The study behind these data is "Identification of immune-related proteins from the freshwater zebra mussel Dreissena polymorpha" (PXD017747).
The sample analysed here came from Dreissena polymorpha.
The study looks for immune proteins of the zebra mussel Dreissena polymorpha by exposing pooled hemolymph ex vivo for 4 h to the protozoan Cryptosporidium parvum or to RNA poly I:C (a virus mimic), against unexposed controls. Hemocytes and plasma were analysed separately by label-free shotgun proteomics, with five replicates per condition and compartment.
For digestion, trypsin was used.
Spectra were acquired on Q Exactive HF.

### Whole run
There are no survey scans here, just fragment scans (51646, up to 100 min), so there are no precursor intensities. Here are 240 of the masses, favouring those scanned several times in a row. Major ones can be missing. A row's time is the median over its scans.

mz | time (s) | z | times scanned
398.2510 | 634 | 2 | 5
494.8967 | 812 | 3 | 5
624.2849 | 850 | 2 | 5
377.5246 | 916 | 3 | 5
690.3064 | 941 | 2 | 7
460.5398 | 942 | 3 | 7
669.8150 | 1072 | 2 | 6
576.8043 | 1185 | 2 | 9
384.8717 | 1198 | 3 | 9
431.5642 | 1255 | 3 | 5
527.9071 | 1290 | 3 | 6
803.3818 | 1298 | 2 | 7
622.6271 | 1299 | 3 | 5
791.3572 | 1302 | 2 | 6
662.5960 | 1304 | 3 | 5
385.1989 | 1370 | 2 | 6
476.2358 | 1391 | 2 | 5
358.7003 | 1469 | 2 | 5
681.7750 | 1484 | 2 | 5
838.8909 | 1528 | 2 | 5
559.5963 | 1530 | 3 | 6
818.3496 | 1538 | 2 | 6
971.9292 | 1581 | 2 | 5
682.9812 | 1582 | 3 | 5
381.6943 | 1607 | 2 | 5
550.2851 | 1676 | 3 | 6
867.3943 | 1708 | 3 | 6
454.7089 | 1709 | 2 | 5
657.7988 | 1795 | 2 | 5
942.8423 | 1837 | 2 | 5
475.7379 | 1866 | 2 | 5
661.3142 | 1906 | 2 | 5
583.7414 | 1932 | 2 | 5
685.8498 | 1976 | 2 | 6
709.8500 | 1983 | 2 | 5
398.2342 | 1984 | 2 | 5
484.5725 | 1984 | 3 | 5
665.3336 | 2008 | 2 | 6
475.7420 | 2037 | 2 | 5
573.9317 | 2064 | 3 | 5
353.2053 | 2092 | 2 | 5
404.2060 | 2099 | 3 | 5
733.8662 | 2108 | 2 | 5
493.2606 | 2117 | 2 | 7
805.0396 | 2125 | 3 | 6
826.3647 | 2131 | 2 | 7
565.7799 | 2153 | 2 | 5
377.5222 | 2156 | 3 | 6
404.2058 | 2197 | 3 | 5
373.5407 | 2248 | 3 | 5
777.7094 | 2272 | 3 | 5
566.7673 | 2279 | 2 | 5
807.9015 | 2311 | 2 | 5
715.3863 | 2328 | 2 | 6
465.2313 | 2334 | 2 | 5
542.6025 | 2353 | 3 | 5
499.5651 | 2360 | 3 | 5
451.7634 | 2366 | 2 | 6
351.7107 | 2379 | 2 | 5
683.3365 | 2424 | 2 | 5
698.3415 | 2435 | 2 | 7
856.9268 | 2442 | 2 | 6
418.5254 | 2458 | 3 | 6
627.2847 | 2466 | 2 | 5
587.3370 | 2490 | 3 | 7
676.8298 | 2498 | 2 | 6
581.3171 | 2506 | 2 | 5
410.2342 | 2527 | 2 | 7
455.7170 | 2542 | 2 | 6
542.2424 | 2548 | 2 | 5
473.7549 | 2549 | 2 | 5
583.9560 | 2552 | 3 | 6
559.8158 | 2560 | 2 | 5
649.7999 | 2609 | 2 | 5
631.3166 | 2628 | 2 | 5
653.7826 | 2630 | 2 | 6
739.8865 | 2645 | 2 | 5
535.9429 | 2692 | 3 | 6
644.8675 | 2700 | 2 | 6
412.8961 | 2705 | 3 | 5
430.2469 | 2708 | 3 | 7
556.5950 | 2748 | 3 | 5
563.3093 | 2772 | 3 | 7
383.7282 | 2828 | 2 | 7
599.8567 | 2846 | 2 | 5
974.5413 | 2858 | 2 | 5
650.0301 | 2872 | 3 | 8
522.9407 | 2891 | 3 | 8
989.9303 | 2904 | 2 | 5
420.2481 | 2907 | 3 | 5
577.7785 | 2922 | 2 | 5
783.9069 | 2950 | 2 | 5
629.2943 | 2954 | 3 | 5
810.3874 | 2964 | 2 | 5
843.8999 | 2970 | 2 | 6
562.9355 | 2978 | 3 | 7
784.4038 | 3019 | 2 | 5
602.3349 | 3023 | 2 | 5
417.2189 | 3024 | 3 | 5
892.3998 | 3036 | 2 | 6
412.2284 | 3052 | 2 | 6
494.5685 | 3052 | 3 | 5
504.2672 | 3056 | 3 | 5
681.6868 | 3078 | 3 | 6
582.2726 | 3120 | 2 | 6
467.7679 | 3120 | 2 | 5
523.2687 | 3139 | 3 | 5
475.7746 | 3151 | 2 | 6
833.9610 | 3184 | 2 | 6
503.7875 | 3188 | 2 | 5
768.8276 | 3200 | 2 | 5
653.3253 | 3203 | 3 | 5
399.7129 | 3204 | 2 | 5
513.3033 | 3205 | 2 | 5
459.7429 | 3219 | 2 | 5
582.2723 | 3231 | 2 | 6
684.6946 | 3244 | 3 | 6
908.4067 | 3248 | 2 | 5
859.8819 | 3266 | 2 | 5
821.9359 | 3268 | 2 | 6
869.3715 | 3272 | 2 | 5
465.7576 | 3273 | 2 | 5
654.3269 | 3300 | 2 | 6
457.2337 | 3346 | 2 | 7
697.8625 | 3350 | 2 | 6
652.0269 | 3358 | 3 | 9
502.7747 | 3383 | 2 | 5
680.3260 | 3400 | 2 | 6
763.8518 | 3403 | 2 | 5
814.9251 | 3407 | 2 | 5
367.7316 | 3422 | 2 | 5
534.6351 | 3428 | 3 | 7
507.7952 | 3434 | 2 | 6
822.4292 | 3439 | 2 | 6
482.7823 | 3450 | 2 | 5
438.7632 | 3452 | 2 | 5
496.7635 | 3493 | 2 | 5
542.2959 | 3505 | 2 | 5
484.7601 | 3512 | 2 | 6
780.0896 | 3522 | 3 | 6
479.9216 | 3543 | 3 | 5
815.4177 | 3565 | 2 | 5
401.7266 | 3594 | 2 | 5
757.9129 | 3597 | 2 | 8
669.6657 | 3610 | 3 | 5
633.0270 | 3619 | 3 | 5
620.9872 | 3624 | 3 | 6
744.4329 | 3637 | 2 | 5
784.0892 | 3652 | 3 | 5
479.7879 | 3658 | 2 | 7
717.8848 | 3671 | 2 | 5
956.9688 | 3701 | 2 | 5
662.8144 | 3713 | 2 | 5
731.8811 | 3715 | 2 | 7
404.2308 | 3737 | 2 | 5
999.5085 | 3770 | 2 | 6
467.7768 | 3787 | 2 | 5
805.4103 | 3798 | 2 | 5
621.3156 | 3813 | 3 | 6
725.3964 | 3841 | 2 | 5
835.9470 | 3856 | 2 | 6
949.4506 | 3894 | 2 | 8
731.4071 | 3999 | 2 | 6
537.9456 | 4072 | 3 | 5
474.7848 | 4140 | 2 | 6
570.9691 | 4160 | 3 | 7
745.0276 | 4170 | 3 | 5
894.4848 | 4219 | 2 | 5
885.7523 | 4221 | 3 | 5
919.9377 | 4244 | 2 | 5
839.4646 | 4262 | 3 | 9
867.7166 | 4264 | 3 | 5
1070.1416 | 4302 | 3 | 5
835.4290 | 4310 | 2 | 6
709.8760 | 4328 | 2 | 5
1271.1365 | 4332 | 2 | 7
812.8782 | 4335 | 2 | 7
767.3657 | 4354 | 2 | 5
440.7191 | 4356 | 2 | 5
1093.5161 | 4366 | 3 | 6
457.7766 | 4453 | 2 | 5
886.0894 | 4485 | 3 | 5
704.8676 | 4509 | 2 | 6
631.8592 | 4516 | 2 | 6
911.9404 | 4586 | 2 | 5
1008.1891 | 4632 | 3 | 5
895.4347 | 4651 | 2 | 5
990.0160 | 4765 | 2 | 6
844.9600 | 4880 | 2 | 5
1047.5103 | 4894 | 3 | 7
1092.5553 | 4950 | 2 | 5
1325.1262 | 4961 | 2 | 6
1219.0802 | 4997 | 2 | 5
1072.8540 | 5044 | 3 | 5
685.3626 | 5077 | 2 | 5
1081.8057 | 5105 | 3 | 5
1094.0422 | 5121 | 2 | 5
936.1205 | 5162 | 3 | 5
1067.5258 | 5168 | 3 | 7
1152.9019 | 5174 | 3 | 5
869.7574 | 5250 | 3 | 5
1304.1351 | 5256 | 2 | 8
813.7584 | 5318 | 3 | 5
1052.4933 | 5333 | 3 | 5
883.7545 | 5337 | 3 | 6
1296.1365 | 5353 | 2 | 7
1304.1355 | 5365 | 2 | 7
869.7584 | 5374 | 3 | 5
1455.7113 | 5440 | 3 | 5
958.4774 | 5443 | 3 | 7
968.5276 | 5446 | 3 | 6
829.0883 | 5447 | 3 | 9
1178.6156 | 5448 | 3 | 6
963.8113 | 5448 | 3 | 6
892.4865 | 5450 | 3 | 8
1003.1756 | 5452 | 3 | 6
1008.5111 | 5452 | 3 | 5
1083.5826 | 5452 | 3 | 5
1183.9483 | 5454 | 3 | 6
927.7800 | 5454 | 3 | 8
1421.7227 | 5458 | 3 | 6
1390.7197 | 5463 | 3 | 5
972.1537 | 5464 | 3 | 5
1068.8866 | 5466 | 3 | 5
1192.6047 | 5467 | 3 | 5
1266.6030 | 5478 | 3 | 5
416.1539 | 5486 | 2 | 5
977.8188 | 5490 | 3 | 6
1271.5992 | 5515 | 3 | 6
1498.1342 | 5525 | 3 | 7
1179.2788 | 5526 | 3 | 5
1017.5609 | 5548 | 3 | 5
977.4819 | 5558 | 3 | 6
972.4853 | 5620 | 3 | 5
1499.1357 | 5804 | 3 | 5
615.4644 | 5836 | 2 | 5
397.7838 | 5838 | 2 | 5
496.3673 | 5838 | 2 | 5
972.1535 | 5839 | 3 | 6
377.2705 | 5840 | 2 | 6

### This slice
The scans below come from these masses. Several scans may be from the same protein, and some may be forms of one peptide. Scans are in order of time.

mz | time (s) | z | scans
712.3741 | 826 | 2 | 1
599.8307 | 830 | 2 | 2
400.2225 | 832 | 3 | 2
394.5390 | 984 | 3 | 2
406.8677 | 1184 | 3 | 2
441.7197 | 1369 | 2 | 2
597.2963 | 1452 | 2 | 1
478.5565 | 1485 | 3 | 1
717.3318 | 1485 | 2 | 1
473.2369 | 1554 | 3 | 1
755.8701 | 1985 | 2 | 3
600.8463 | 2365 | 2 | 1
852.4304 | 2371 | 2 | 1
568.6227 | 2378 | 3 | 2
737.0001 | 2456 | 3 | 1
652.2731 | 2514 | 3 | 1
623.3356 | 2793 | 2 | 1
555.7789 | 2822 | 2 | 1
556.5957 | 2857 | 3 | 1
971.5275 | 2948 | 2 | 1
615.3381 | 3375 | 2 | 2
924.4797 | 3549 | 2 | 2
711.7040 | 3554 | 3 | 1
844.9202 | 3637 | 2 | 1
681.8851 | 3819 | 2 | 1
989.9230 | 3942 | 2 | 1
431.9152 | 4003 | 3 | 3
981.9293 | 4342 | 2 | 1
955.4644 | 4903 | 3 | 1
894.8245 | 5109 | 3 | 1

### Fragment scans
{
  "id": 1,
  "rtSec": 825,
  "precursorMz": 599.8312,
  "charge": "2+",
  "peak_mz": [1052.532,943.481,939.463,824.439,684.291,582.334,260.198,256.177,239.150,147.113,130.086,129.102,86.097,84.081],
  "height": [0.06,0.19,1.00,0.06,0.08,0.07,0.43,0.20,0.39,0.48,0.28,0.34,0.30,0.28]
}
Peptide call: VRPAGTNQDIK
Chance of being right: 99%
Fragment annotation:
939.463	b9
147.113	y1
260.198	y2
239.150	b2-NH3
129.102	y1-H2O
86.097	Imm-L/I
130.086	y1-NH3
84.081	Imm-K-NH3
256.177	b2
943.481	y9
582.334	b6
824.439	b8

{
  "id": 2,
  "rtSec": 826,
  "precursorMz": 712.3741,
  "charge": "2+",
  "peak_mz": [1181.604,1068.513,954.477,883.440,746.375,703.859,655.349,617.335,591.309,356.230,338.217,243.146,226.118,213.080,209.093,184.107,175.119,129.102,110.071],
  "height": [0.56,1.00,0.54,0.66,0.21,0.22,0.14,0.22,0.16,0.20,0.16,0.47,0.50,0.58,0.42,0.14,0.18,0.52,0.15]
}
Peptide call: NKLNAHESQLNR
Chance of being right: 99%
Fragment annotation:
1068.513	y9
883.440	y7
1181.604	y10
954.477	y8
226.118	b2-NH3
243.146	b2
703.859	parent-NH3(2+)
617.335	y5
746.375	y6
356.230	b3
175.119	y1
338.217	b3-H2O
591.309	y10(2+)
110.071	Imm-H
655.349	y11(2+)

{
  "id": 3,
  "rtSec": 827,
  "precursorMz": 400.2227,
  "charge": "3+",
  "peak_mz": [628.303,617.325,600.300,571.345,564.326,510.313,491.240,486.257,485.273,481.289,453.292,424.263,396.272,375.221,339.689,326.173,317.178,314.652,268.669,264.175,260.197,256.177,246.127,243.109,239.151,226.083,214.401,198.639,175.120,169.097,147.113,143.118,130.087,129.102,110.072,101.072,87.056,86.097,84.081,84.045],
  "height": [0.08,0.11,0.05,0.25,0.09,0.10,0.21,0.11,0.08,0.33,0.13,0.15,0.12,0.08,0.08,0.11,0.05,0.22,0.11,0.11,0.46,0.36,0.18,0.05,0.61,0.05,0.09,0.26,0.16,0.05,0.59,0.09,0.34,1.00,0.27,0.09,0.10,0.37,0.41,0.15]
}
Same neutral mass as scan 1, in a different charge state and at about the same time. Shared peaks include that scan's b2, y1 and y2.
Peptide call: VRPAGTNQDIK
Chance of being right: 99%
Fragment annotation:
129.102	y1-H2O
239.151	b2-NH3
147.113	y1
260.197	y2
84.081	Imm-K-NH3
86.097	Imm-L/I
256.177	b2
130.087	y1-NH3
481.289	b5
424.263	b4
84.045	Imm-Q-NH3
453.292	a5
396.272	a4
617.325	y5
486.257	y4-NH3
87.056	Imm-N
564.326	b6-H2O
101.072	Imm-Q
339.689	b7-H2O(2+)
375.221	y3
485.273	y4-H2O
600.300	y5-NH3
243.109	internal NQ
169.097	internal PA

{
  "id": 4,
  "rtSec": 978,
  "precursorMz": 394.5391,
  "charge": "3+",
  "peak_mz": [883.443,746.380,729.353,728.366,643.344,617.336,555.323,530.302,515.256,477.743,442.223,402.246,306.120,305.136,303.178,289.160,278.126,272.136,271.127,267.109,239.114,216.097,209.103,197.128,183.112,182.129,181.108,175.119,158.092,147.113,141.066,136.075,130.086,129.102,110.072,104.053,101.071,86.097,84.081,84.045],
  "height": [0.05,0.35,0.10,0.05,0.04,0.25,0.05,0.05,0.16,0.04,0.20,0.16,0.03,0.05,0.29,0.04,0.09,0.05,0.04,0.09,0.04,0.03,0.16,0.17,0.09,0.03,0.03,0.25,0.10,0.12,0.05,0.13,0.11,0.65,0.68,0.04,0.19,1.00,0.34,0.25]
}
Relative to scan 2, the neutral mass is about 242.14 Da lighter. The peaks in common include that scan's y1, y5, y6 and y7.
Peptide call: LNAHESQLNR
Chance of being right: 99%
Fragment annotation:
86.097	Imm-L/I
110.072	Imm-H
746.380	y6
84.045	Imm-E-H2O
617.336	y5
175.119	y1
442.223	y7(2+)
101.071	Imm-Q
209.103	internal AH
402.246	y3
158.092	y1-NH3
729.353	y6-NH3
267.109	internal HE
728.366	y6-H2O
883.443	y7
530.302	y4
272.136	y2-NH3
239.114	internal HE-CO
289.160	y2
477.743	y8(2+)
216.097	internal SQ
181.108	internal AH-CO

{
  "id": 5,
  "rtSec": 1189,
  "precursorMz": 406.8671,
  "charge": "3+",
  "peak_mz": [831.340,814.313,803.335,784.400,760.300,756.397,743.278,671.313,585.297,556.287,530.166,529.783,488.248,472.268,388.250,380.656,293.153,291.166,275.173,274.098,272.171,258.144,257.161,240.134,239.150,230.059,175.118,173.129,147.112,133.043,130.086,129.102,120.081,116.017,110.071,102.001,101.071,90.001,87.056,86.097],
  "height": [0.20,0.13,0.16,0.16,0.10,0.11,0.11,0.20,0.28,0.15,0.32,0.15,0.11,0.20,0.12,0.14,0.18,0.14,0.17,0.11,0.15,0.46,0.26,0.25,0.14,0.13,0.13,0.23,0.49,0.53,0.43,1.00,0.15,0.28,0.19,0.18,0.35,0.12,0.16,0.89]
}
Peptide call: C(cam)DDRVNALQK
Chance of being right: 99%
Fragment annotation:
129.102	y1-H2O
86.097	Imm-L/I
133.043	a1
147.112	y1
258.144	y2-NH3
130.086	y1-NH3
101.071	Imm-Q
530.166	b4-NH3
257.161	y2-H2O
831.340	b7
472.268	y8(2+)
275.173	y2
87.056	Imm-N
529.783	y9(2+)
380.656	b6(2+)
814.313	b7-NH3
388.250	y3
743.278	b6-NH3
274.098	b4(2+)
760.300	b6

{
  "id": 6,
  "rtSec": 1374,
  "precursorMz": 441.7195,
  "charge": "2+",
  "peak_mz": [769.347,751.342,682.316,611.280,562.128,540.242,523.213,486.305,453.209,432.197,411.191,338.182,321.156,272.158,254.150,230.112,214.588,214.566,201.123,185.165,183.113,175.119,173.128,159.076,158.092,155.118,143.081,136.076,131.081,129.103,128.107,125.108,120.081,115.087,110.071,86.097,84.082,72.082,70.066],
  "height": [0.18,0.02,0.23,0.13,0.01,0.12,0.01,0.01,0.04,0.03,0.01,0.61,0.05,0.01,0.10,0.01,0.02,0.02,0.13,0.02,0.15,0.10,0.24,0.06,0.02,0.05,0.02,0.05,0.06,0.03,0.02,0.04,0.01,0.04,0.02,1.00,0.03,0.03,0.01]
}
Peptide call: LSAASDYR
Chance of being right: 99%
Fragment annotation:
86.097	Imm-L/I
338.182	y2
173.128	a2
682.316	y6
769.347	y7
183.113	b2-H2O
201.123	b2
611.280	y5
540.242	y4
254.150	b3-H2O
175.119	y1
159.076	internal SA
131.081	internal SA-CO
136.076	Imm-Y
321.156	y2-NH3
115.087	internal AA-CO
453.209	y3
751.342	y7-H2O
143.081	internal AA
158.092	y1-NH3
230.112	internal SAA
272.158	b3
523.213	y4-NH3

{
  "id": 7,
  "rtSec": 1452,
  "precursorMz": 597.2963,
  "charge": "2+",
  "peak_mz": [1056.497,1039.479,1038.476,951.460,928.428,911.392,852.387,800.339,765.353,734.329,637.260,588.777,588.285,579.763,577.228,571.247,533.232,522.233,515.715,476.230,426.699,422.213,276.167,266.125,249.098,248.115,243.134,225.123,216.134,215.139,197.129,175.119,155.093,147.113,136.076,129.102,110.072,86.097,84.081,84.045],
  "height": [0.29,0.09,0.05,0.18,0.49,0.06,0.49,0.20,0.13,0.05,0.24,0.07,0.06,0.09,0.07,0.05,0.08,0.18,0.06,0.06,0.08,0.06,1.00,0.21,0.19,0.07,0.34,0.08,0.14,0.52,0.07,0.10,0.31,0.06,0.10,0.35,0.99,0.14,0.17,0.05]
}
Peptide call: unassigned

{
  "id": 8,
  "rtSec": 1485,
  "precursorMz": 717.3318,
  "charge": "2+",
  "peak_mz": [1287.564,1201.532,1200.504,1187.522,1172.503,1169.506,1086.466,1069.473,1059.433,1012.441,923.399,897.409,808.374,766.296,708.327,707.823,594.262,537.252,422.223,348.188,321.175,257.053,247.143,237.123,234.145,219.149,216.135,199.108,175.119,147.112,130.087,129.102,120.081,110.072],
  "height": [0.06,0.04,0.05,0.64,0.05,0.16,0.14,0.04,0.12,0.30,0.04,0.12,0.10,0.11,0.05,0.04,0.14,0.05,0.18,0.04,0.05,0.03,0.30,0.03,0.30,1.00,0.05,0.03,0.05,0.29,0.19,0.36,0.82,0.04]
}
Peptide call: FVTYDRDDTSSK
Chance of being right: 99%
Fragment annotation:
219.149	a2
120.081	Imm-F
1187.522	y10
129.102	y1-H2O
247.143	b2
1012.441	b8
234.145	y2
147.112	y1
130.087	y1-NH3
422.223	y4
1169.506	y10-H2O
594.262	y10(2+)
1086.466	y9
897.409	b7
808.374	y7
1287.564	b11
321.175	y3
708.327	parent-H2O(2+)
216.135	y2-H2O
1200.504	b10
537.252	y5
348.188	b3
923.399	y8

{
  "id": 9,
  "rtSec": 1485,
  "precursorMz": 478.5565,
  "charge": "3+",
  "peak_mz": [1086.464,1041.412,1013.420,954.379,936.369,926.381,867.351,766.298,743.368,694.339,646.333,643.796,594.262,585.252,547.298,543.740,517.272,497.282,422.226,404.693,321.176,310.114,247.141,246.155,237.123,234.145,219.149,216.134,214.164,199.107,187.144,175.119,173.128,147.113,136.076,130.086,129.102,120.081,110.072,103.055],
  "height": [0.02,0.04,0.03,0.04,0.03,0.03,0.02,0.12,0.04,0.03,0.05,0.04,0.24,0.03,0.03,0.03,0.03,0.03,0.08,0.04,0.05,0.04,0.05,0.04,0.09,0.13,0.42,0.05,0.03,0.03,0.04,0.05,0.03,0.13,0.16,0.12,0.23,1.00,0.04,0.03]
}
Same neutral mass as scan 8, at another charge and at about the same time. Recurring here: scan 8's b2, y1, y2, y3, y4, y9 and y10(2+).
Peptide call: FVTYDRDDTSSK
Chance of being right: 99%
Fragment annotation:
120.081	Imm-F
219.149	a2
594.262	y10(2+)
129.102	y1-H2O
136.076	Imm-Y
147.113	y1
234.145	y2
130.086	y1-NH3
422.226	y4
321.176	y3
216.134	y2-H2O
247.141	b2
643.796	y11(2+)
404.693	y7(2+)
543.740	y9(2+)
585.252	y10-H2O(2+)
1086.464	y9

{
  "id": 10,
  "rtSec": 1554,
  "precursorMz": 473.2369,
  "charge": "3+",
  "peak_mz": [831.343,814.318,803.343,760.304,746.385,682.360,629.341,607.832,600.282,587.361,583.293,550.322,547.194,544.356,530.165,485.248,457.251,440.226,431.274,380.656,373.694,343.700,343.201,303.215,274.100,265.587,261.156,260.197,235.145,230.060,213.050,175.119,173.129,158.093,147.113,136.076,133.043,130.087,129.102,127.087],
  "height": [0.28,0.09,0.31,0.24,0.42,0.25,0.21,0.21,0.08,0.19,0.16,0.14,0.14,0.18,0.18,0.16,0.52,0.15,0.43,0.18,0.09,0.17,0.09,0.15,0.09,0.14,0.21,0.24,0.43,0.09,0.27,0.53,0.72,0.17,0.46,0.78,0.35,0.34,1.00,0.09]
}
Peptide call: unknown

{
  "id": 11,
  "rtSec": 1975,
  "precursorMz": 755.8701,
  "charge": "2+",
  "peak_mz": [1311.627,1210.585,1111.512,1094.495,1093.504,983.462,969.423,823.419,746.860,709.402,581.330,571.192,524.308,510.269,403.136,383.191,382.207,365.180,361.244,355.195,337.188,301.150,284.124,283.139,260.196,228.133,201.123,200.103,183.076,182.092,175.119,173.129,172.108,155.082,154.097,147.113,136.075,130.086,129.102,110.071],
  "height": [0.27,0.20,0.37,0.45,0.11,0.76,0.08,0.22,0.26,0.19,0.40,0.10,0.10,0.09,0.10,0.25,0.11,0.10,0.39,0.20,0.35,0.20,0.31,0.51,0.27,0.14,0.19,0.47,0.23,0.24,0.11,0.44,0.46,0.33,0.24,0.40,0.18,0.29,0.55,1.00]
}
Peptide call: QATVQC(cam)NQGYTLK
Chance of being right: 99%
Fragment annotation:
983.462	y8
129.102	y1-H2O
283.139	b3-H2O
200.103	b2
172.108	a2
1094.495	y9-NH3
173.129	internal TV-CO
581.330	y5
147.113	y1
361.244	y3
1111.512	y9
284.124	b3-NH3
130.086	y1-NH3
1311.627	y11
260.196	y2
746.860	parent-H2O(2+)
383.191	b4-NH3
182.092	b2-H2O
183.076	b2-NH3
823.419	y7
355.195	y6(2+)
301.150	b3
1210.585	y10
201.123	internal TV
136.075	Imm-Y
228.133	internal VQ
1093.504	y9-H2O
382.207	b4-H2O
524.308	y4
403.136	internal QC(cam)N
510.269	b5-H2O
969.423	b9-H2O

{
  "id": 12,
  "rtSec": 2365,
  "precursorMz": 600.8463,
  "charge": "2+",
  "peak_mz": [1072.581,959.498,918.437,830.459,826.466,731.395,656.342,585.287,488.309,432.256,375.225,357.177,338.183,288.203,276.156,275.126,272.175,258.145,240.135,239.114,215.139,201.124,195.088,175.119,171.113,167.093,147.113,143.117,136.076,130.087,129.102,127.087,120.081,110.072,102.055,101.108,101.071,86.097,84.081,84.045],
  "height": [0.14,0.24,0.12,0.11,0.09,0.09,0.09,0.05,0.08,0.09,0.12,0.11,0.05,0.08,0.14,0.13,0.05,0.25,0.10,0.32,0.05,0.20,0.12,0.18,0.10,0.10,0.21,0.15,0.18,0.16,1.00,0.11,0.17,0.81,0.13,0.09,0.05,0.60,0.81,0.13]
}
Peptide call: KLEVNELVEK
Chance of being right: 99%
Fragment annotation:
129.102	y1-H2O
84.081	Imm-K-NH3
86.097	Imm-L/I
258.145	y2-H2O
959.498	y8
147.113	y1
130.087	y1-NH3
1072.581	y9
276.156	y2
84.045	Imm-E-H2O
102.055	Imm-E
375.225	y3
830.459	y7
357.177	internal NEL
731.395	y6
101.108	a1
826.466	b7
488.309	y4

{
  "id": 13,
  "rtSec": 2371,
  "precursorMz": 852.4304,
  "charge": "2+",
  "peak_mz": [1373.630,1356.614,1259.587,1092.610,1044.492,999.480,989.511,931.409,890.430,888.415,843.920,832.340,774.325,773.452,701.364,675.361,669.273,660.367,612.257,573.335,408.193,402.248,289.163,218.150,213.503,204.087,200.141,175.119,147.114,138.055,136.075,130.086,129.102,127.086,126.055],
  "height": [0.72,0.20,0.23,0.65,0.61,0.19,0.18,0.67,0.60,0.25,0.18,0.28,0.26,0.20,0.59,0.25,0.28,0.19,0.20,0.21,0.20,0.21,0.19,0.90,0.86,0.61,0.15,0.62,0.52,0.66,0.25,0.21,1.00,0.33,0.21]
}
Peptide call: ISC(cam)NHGYVLSGANIAK
Chance of being right: 99%
Fragment annotation:
129.102	y1-H2O
218.150	y2
1373.630	b13
931.409	b8
1092.610	y11
1044.492	b9
147.114	y1
832.340	b7
669.273	b6
136.075	Imm-Y
1259.587	b12
573.335	y6
130.086	y1-NH3
612.257	b5
1356.614	b13-NH3
773.452	y8
660.367	y7
843.920	parent-NH3(2+)
200.141	y2-H2O

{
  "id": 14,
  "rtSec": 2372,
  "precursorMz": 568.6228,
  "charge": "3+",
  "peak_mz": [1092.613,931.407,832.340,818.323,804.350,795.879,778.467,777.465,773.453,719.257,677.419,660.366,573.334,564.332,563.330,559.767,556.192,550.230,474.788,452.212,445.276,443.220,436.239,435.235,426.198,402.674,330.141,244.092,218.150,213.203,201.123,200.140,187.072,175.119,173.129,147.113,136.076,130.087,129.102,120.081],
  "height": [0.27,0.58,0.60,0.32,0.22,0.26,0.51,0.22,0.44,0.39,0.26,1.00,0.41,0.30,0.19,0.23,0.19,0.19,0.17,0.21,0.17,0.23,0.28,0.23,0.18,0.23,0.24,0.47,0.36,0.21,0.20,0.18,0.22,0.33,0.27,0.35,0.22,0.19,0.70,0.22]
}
The same neutral mass as scan 13, in a different charge state and at about the same time. The peaks in common include that scan's b7, b8, y1, y2, y6, y7, y8 and y11.
Peptide call: ISC(cam)NHGYVLSGANIAK
Chance of being right: 99%
Fragment annotation:
660.366	y7
129.102	y1-H2O
832.340	b7
931.407	b8
773.453	y8
573.334	y6
218.150	y2
147.113	y1
173.129	a2
1092.613	y11
330.141	internal SGAN
804.350	a7
136.076	Imm-Y
201.123	b2
130.087	y1-NH3
200.140	y2-H2O
445.276	y4

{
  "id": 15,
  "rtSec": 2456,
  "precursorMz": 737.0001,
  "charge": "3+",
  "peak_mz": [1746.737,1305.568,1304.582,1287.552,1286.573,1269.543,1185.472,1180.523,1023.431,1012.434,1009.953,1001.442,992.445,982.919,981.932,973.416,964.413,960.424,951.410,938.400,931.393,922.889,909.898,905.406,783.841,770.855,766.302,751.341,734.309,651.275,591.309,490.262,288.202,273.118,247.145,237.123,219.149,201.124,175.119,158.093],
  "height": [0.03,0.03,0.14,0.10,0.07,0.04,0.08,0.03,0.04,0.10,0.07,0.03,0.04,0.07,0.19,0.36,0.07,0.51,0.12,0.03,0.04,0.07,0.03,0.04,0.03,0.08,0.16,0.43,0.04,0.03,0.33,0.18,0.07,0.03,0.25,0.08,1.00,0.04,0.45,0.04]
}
Compared with scan 8, this peptide measures about 775.33 Da heavier. Shared peaks include scan 8's b2, b8 and b11. Moved by the same mass, divided by the ion's charge: scan 8's y10(2+) to 981.932 (y16(2+) here).
Peptide call: FVTYDRDDTSSK(carb)C(cam)TSLDR
Chance of being right: 90%
Fragment annotation:
219.149	a2
960.424	b16(2+)
175.119	y1
751.341	y6
973.416	y16-NH3(2+)
591.309	y5
247.145	b2
981.932	y16(2+)
490.262	y4
951.410	b16-H2O(2+)
1012.434	b8
1287.552	b11
237.123	y4-NH3(2+)
922.889	y15-NH3(2+)
1269.543	b11-H2O
931.393	y15(2+)
992.445	y8-NH3
905.406	y7-NH3
201.124	internal VT
734.309	y6-NH3
158.093	y1-NH3
783.841	y13-NH3(2+)
1180.523	y10-NH3
273.118	y2-NH3

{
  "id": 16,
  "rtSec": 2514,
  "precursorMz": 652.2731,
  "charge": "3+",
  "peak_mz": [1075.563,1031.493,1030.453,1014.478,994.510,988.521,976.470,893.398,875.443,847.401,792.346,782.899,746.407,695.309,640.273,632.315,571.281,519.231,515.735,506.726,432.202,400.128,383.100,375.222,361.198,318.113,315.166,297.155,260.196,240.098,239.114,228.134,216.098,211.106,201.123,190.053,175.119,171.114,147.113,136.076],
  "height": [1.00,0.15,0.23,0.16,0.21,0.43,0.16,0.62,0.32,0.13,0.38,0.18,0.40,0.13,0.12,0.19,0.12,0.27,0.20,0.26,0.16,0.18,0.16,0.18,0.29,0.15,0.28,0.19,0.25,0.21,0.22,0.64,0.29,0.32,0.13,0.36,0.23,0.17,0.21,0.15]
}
Peptide call: QQC(cam)METFHTC(cam)ISPC(cam)R
Chance of being right: 99%
Fragment annotation:
893.398	y7
792.346	y6
519.231	y4
506.726	y8-H2O(2+)
1030.453	y8
175.119	y1
239.114	b2-H2O
240.098	b2-NH3
515.735	y8(2+)
632.315	y5
400.128	b3-NH3
432.202	y3
695.309	y11-H2O(2+)

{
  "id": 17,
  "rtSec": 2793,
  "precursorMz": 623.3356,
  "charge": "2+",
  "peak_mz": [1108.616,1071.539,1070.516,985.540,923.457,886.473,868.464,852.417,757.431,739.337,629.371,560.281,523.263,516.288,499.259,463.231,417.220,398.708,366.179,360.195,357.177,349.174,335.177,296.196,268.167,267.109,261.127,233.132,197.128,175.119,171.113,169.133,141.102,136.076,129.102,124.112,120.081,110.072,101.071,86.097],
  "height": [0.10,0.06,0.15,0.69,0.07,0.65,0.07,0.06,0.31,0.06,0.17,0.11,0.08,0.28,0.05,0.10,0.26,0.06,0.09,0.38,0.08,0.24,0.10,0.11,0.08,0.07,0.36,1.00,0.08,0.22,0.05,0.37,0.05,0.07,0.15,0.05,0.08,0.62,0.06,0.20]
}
Peptide call: M(ox)IVEQIVGGQR
Chance of being right: 80%
Lower-ranked matches: M(ox)IVEQIGVGQR [20%]
More than one sequence is compatible with the scan.
Fragment annotation, assuming the first:
233.132	a2
985.540	y9
886.473	b8
360.195	b3
261.127	b2
757.431	y7
516.288	y5
417.220	y4
175.119	y1
86.097	Imm-L/I
629.371	y6
296.196	b3-CH4SO
197.128	b2-CH4SO
357.177	internal VEQ
868.464	b8-H2O
101.071	Imm-Q
499.259	y5-NH3
Looks chimeric with: HEVPPHVFAITDNAYR (3+, m/z 622.65): b2 267.109, b3 366.179, b4 463.231, y4 523.263, b5 560.281, y6 739.337, y7 852.417, y8 923.457

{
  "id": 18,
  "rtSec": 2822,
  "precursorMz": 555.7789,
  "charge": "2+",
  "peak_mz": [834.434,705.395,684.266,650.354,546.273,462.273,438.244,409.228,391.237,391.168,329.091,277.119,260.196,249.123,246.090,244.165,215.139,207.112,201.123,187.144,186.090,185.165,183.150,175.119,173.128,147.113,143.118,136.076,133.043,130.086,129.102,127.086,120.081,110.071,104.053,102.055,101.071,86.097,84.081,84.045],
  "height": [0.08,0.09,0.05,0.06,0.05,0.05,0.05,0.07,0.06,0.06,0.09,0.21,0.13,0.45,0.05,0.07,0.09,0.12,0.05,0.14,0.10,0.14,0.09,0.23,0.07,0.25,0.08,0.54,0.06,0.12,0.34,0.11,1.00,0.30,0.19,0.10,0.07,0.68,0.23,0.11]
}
Peptide call: FEETAAAMIK
Chance of being right: 99%
Fragment annotation:
120.081	Imm-F
86.097	Imm-L/I
249.123	a2
129.102	y1-H2O
147.113	y1
84.081	Imm-K-NH3
277.119	b2
104.053	Imm-M
260.196	y2
130.086	y1-NH3
84.045	Imm-E-H2O
102.055	Imm-E
705.395	y7
834.434	y8
391.237	y3
462.273	y4

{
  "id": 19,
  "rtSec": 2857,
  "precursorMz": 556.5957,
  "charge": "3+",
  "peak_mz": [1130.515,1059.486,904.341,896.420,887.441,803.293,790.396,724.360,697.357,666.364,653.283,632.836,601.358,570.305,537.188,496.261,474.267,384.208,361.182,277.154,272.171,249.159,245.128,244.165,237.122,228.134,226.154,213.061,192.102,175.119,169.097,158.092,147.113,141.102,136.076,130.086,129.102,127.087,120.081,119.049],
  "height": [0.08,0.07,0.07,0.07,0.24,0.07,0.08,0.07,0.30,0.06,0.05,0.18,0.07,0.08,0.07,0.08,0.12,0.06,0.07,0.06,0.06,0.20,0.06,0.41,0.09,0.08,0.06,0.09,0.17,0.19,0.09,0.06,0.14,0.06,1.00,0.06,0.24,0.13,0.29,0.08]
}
Peptide call: QC(cam)HQVQPGYFFTR
Chance of being right: 85%
Fragment annotation:
136.076	Imm-Y
120.081	Imm-F
887.441	y7
175.119	y1
790.396	y6
570.305	y4
537.188	b4-NH3
158.092	y1-NH3
653.283	b5

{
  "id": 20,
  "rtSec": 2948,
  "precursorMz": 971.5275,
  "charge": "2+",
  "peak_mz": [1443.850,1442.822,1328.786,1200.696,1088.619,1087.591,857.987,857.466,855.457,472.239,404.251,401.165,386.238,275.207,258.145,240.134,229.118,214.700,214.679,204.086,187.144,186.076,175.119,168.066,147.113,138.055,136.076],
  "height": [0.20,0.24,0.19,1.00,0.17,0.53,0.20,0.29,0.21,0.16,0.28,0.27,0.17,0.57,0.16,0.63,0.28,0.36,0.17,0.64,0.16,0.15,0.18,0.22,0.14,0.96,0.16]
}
Peptide call: LDGDVNKLEVNELVEKK
Chance of being right: 99%
Fragment annotation:
1200.696	y10
275.207	y2
1087.591	y9
857.466	y15(2+)
229.118	b2
404.251	y3
401.165	b4
1442.822	y12
855.457	b8
1328.786	y11
386.238	y3-H2O
258.145	a3
147.113	y1

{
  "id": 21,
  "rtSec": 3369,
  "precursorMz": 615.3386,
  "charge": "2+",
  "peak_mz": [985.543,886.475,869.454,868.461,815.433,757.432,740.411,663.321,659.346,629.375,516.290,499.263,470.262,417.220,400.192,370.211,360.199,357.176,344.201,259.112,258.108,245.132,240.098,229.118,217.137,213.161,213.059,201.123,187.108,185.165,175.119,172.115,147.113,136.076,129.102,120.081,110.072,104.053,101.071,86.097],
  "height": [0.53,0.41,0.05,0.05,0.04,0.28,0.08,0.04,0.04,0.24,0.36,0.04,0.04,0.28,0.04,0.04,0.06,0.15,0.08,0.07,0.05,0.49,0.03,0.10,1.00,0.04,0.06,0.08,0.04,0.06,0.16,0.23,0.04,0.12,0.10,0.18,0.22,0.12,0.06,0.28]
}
Peptide call: MIVEQIVGGQR
Chance of being right: 98%
Fragment annotation:
217.137	a2
985.543	y9
245.132	b2
886.475	y8
516.290	y5
417.220	y4
86.097	Imm-L/I
757.432	y7
629.375	y6
175.119	y1
357.176	internal VEQ
104.053	Imm-M
229.118	internal VE
740.411	y7-NH3
201.123	internal VE-CO
344.201	b3
185.165	internal IV-CO
101.071	Imm-Q
360.199	y3
869.454	y8-NH3
868.461	y8-H2O
258.108	internal EQ
499.263	y5-NH3
470.262	internal IVEQ
213.161	internal IV
400.192	y4-NH3
240.098	internal EQ-H2O

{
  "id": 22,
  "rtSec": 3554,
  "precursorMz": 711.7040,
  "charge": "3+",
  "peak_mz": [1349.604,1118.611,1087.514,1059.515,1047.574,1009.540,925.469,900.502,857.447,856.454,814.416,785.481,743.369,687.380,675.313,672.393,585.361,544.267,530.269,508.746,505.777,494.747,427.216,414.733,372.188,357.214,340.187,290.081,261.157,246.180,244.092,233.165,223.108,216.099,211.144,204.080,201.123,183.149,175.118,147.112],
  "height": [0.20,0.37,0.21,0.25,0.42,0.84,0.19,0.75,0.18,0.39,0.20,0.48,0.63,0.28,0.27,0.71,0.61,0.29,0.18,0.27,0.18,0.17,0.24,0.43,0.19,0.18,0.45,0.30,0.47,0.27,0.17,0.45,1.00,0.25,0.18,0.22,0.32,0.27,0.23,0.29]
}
Peptide call: unassigned

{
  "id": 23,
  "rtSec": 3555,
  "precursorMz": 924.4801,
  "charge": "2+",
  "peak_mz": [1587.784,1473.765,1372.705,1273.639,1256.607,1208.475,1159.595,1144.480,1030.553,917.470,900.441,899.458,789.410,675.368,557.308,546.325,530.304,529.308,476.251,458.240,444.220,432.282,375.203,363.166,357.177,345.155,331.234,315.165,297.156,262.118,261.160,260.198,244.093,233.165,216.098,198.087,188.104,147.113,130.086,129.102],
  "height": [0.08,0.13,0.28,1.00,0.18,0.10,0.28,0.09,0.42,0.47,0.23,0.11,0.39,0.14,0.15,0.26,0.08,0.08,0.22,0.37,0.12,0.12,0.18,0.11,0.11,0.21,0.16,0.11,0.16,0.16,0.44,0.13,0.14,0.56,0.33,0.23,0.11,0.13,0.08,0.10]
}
Peptide call: LFNTVNEIQNENTALK
Chance of being right: 99%
Fragment annotation:
1273.639	y11
233.165	a2
917.470	y8
261.160	b2
1030.553	y9
789.410	y7
458.240	b4-H2O
216.098	internal NT
1159.595	y10
1372.705	y12
546.325	y5
198.087	internal NT-H2O
900.441	y8-NH3
476.251	b4
345.155	internal FNT-H2O
1256.607	y11-NH3
375.203	b3
297.156	internal NTV-H2O
262.118	internal FN
331.234	y3
557.308	b5-H2O
244.093	internal NE
675.368	y6
147.113	y1
260.198	y2
1473.765	y13
432.282	y4
315.165	internal NTV
188.104	internal NT-CO
357.177	internal NEI
363.166	internal FNT
899.458	y8-H2O
129.102	y1-H2O
1587.784	y14
130.086	y1-NH3

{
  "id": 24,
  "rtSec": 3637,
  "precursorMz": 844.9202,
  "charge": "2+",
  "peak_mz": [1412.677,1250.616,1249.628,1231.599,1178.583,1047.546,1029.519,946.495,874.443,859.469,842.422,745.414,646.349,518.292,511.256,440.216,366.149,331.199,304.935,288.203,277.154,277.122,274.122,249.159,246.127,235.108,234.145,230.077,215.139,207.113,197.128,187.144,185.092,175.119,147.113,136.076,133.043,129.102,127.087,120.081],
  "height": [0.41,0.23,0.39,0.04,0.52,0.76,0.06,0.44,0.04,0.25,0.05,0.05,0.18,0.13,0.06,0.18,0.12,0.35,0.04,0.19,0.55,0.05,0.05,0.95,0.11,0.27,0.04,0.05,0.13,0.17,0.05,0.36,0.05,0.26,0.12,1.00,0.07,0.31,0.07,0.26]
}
Peptide call: YIYAMTSNVQTELR
Chance of being right: 99%
Fragment annotation:
136.076	Imm-Y
249.159	a2
1047.546	y9
277.154	b2
1178.583	y10
946.495	y8
1412.677	y12
1249.628	y11
235.108	internal YA
175.119	y1
859.469	y7
288.203	y2
440.216	b3
646.349	y5
207.113	internal YA-CO
518.292	y4
366.149	internal YAM
511.256	b4
1029.519	y9-H2O
745.414	y6
842.422	y7-NH3
1231.599	y11-H2O

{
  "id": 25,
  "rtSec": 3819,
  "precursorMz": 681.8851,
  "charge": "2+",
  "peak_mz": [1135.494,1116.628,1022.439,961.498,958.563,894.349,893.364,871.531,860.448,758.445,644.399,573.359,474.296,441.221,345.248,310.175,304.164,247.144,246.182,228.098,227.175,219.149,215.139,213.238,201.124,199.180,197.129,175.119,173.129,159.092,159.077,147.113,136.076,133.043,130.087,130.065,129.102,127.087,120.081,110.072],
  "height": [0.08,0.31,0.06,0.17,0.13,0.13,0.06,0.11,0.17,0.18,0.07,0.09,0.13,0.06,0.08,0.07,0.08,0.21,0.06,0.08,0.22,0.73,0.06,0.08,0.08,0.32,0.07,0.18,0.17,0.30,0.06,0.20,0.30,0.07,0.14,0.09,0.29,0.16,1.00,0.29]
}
Peptide call: VFGTSLNAVEVVK
Chance of being right: 99%
Fragment annotation:
120.081	Imm-F
219.149	a2
1116.628	y11
129.102	y1-H2O
247.144	b2
147.113	y1
758.445	y7
173.129	internal SL-CO
130.087	y1-NH3
958.563	y9
474.296	y4
871.531	y8
573.359	y5
345.248	y3
304.164	b3
201.124	internal SL
644.399	y6
246.182	y2
159.077	internal GT

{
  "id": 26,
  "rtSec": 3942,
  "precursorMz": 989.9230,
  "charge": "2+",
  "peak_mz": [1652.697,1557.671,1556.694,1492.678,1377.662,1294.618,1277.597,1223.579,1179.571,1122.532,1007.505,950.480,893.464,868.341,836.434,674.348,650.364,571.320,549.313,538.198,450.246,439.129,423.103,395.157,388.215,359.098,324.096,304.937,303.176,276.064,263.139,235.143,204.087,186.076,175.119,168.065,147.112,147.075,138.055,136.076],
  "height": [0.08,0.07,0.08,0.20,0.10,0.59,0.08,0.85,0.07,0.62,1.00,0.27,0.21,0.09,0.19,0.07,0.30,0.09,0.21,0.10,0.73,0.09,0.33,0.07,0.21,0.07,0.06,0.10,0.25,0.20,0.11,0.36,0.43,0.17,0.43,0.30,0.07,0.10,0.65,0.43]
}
Peptide call: VYC(cam)DM(ox)ATDGGGWTVFQR
Chance of being right: 99%
Fragment annotation:
1007.505	y9
1223.579	y11
450.246	y3
1122.532	y10
1294.618	y12
136.076	Imm-Y
175.119	y1
235.143	a2
423.103	internal C(cam)DM(ox)
650.364	y5
950.480	y8
303.176	y2
893.464	y7
549.313	y4
276.064	internal C(cam)D
1492.678	y14-CH4SO
836.434	y6
263.139	b2
1377.662	y13-CH4SO
538.198	b4
439.129	internal YC(cam)D
1277.597	y12-NH3
1556.694	y14

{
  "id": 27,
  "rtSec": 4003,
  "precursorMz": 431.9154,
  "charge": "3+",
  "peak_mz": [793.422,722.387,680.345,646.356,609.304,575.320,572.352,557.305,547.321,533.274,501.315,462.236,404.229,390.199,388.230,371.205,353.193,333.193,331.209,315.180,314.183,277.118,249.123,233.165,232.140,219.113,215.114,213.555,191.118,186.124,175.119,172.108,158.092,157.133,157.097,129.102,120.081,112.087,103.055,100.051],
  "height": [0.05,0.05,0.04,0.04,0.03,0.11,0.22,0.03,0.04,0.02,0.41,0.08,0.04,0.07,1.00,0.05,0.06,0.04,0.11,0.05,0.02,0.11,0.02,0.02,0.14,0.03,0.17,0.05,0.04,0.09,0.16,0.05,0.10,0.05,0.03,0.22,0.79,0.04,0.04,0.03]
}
Peptide call: QTLEHALINVR
Chance of being right: 70%
Fragment annotation:
388.230	y3
501.315	y4
175.119	y1
158.092	y1-NH3
793.422	b7
371.205	y3-NH3
112.087	Imm-R-NH3
609.304	b5

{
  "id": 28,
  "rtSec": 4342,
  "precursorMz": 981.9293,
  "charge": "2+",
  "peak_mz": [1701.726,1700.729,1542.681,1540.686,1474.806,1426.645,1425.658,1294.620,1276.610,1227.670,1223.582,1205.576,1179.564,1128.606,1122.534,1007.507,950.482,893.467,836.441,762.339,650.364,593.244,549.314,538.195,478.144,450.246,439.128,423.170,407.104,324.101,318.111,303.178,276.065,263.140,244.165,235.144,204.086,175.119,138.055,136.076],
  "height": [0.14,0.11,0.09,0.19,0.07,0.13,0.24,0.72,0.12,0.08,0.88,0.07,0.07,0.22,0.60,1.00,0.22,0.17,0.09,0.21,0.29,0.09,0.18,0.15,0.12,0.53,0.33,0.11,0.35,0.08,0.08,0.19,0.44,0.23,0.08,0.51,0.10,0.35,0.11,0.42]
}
Relative to scan 26, the neutral mass is about 15.99 Da lighter. Recurring here: scan 26's y5, y6, y7, y8, y9, y10, y11 and y12. Shifted by that mass: scan 26's y14 to 1540.686.
Peptide call: VYC(cam)DMATDGGGWTVFQR
Chance of being right: 99%
Fragment annotation:
1007.507	y9
1223.582	y11
1294.620	y12
1122.534	y10
450.246	y3
235.144	a2
276.065	internal C(cam)D
136.076	Imm-Y
175.119	y1
407.104	internal C(cam)DM
439.128	internal YC(cam)D
650.364	y5
1425.658	y13
263.140	b2
950.482	y8
762.339	y14-NH3(2+)
1540.686	y14
303.178	y2
549.314	y4
893.467	y7
538.195	b4
1701.726	y15+i
1276.610	y12-H2O
478.144	internal C(cam)DMA
1700.729	y15
423.170	b3
836.441	y6
318.111	internal DMA
324.101	internal YC(cam)
1205.576	y11-H2O

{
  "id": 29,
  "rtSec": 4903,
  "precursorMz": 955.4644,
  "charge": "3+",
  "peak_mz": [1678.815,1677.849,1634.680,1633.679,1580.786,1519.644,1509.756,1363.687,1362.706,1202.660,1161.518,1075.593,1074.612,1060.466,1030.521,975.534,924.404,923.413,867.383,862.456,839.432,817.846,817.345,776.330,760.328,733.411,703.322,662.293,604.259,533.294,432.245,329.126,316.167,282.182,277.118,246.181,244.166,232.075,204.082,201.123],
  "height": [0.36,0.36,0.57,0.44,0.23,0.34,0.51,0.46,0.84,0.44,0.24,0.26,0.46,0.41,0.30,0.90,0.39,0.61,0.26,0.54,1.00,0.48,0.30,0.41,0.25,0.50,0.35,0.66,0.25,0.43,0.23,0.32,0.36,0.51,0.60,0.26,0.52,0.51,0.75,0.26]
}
Peptide call: ISVFELQQALVNGNW(kyn)THFNPETC(cam)R
Chance of being right: 30%
Fragment annotation:
662.293	y5
923.413	y7
282.182	b3-H2O
1060.466	y8
776.330	y6
201.123	b2
1161.518	y9

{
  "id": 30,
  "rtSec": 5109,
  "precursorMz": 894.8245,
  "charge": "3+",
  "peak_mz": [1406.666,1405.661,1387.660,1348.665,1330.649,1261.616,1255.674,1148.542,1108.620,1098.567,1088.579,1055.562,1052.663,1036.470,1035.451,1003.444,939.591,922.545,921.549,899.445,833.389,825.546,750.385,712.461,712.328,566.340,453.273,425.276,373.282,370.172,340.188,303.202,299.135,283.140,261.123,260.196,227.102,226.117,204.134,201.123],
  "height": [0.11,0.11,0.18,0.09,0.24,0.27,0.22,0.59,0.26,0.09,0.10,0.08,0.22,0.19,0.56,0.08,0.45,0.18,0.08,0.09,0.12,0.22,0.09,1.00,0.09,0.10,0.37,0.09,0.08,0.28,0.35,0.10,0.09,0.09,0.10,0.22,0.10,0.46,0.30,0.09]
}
Peptide call: YTNFHGLSDLLSGPQINIPELIIK
Chance of being right: 99%
Fragment annotation:
712.461	y6
1148.542	b10
1035.451	b9
226.117	internal PQ
939.591	y8
453.273	internal IPEL
340.188	internal IPE
370.172	internal SGPQ
1261.616	b11
1330.649	b12-H2O
825.546	y7
1052.663	y9
260.196	y2
1387.660	b13-H2O
922.545	y8-NH3
833.389	b7
1406.666	b13+i
1405.661	b13
227.102	internal PE
1348.665	b12
283.140	internal GPQ
201.123	internal LS
373.282	y3

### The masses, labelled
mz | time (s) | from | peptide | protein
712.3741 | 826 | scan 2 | NKLNAHESQLNR | Fibrinogen C-terminal domain-containing protein (A0A9D4DLQ6)
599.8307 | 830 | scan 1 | VRPAGTNQDIK | Fibrinogen C-terminal domain-containing protein (A0A9D4DLQ6)
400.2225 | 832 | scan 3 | VRPAGTNQDIK | Fibrinogen C-terminal domain-containing protein (A0A9D4DLQ6)
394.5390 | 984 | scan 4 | LNAHESQLNR | Fibrinogen C-terminal domain-containing protein (A0A9D4DLQ6)
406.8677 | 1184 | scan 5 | C(cam)DDRVNALQK | Fibrinogen C-terminal domain-containing protein (A0A9D4DLQ6)
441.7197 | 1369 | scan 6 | LSAASDYR | Fibrinogen C-terminal domain-containing protein (A0A9D4DLQ6)
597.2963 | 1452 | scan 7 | unknown | -
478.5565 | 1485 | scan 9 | FVTYDRDDTSSK | Fibrinogen C-terminal domain-containing protein (A0A9D4DLQ6)
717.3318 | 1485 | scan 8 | FVTYDRDDTSSK | Fibrinogen C-terminal domain-containing protein (A0A9D4DLQ6)
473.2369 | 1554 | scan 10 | unknown | -
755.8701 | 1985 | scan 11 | QATVQC(cam)NQGYTLK | Fibrinogen C-terminal domain-containing protein (A0A9D4DLQ6)
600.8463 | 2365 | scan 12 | KLEVNELVEK | Fibrinogen C-terminal domain-containing protein (A0A9D4DLQ6)
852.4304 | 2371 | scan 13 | ISC(cam)NHGYVLSGANIAK | Fibrinogen C-terminal domain-containing protein (A0A9D4DLQ6)
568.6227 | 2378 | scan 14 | ISC(cam)NHGYVLSGANIAK | Fibrinogen C-terminal domain-containing protein (A0A9D4DLQ6)
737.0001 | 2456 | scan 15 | FVTYDRDDTSSK(carb)C(cam)TSLDR | Fibrinogen C-terminal domain-containing protein (A0A9D4DLQ6)
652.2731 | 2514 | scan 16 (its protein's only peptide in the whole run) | QQC(cam)METFHTC(cam)ISPC(cam)R | Uncharacterized protein (A0A9D4BIX9) (rests on one peptide)
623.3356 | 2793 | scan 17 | M(ox)IVEQIVGGQR (uncertain) | Fibrinogen C-terminal domain-containing protein (A0A9D4DLQ6), if the peptide is right
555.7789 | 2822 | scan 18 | FEETAAAMIK | Fibrinogen C-terminal domain-containing protein (A0A9D4DLQ6)
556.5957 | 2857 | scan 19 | QC(cam)HQVQPGYFFTR | Laminin subunit beta-1 (A0A9D4RVI1)
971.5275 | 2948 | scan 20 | LDGDVNKLEVNELVEKK | Fibrinogen C-terminal domain-containing protein (A0A9D4DLQ6)
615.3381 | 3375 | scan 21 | MIVEQIVGGQR | Fibrinogen C-terminal domain-containing protein (A0A9D4DLQ6)
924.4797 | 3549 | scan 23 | LFNTVNEIQNENTALK | Fibrinogen C-terminal domain-containing protein (A0A9D4DLQ6)
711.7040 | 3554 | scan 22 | unknown | -
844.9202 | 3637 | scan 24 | YIYAMTSNVQTELR | Fibrinogen C-terminal domain-containing protein (A0A9D4DLQ6)
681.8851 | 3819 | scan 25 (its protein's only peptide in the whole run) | VFGTSLNAVEVVK | Uncharacterized protein (A0A9D4IIJ7) (rests on one peptide)
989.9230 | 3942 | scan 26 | VYC(cam)DM(ox)ATDGGGWTVFQR | Fibrinogen C-terminal domain-containing protein (A0A9D4DLQ6)
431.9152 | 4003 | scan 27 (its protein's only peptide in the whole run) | QTLEHALINVR (uncertain) | Uncharacterized protein (A0A9D3YI36), if the peptide is right (rests on one peptide)
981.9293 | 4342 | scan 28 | VYC(cam)DMATDGGGWTVFQR | Fibrinogen C-terminal domain-containing protein (A0A9D4DLQ6)
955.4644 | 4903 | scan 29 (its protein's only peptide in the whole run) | ISVFELQQALVNGNW(kyn)THFNPETC(cam)R (only a guess) | EF-hand domain-containing protein (A0A9D4BVA5), if the peptide is right (rests on one peptide)
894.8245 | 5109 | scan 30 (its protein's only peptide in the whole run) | YTNFHGLSDLLSGPQINIPELIIK | Uncharacterized protein (A0A9D4CVF5) (rests on one peptide)

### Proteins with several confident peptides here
- Scans 1, 2, 3, 4, 5, 6, 8, 9, 11, 12, 13, 14, 15, 18, 20, 21, 23, 24, 26 and 28: 16 peptides of Fibrinogen C-terminal domain-containing protein (DPMN_186126, A0A9D4DLQ6). These scans cover residues 58-68, 93-120, 160-169, 214-230, 254-263, 361-376, 413-425, 464-491, 523-536, 556-563 and 587-604 of its 658 residues. Scan 17 may belong here too.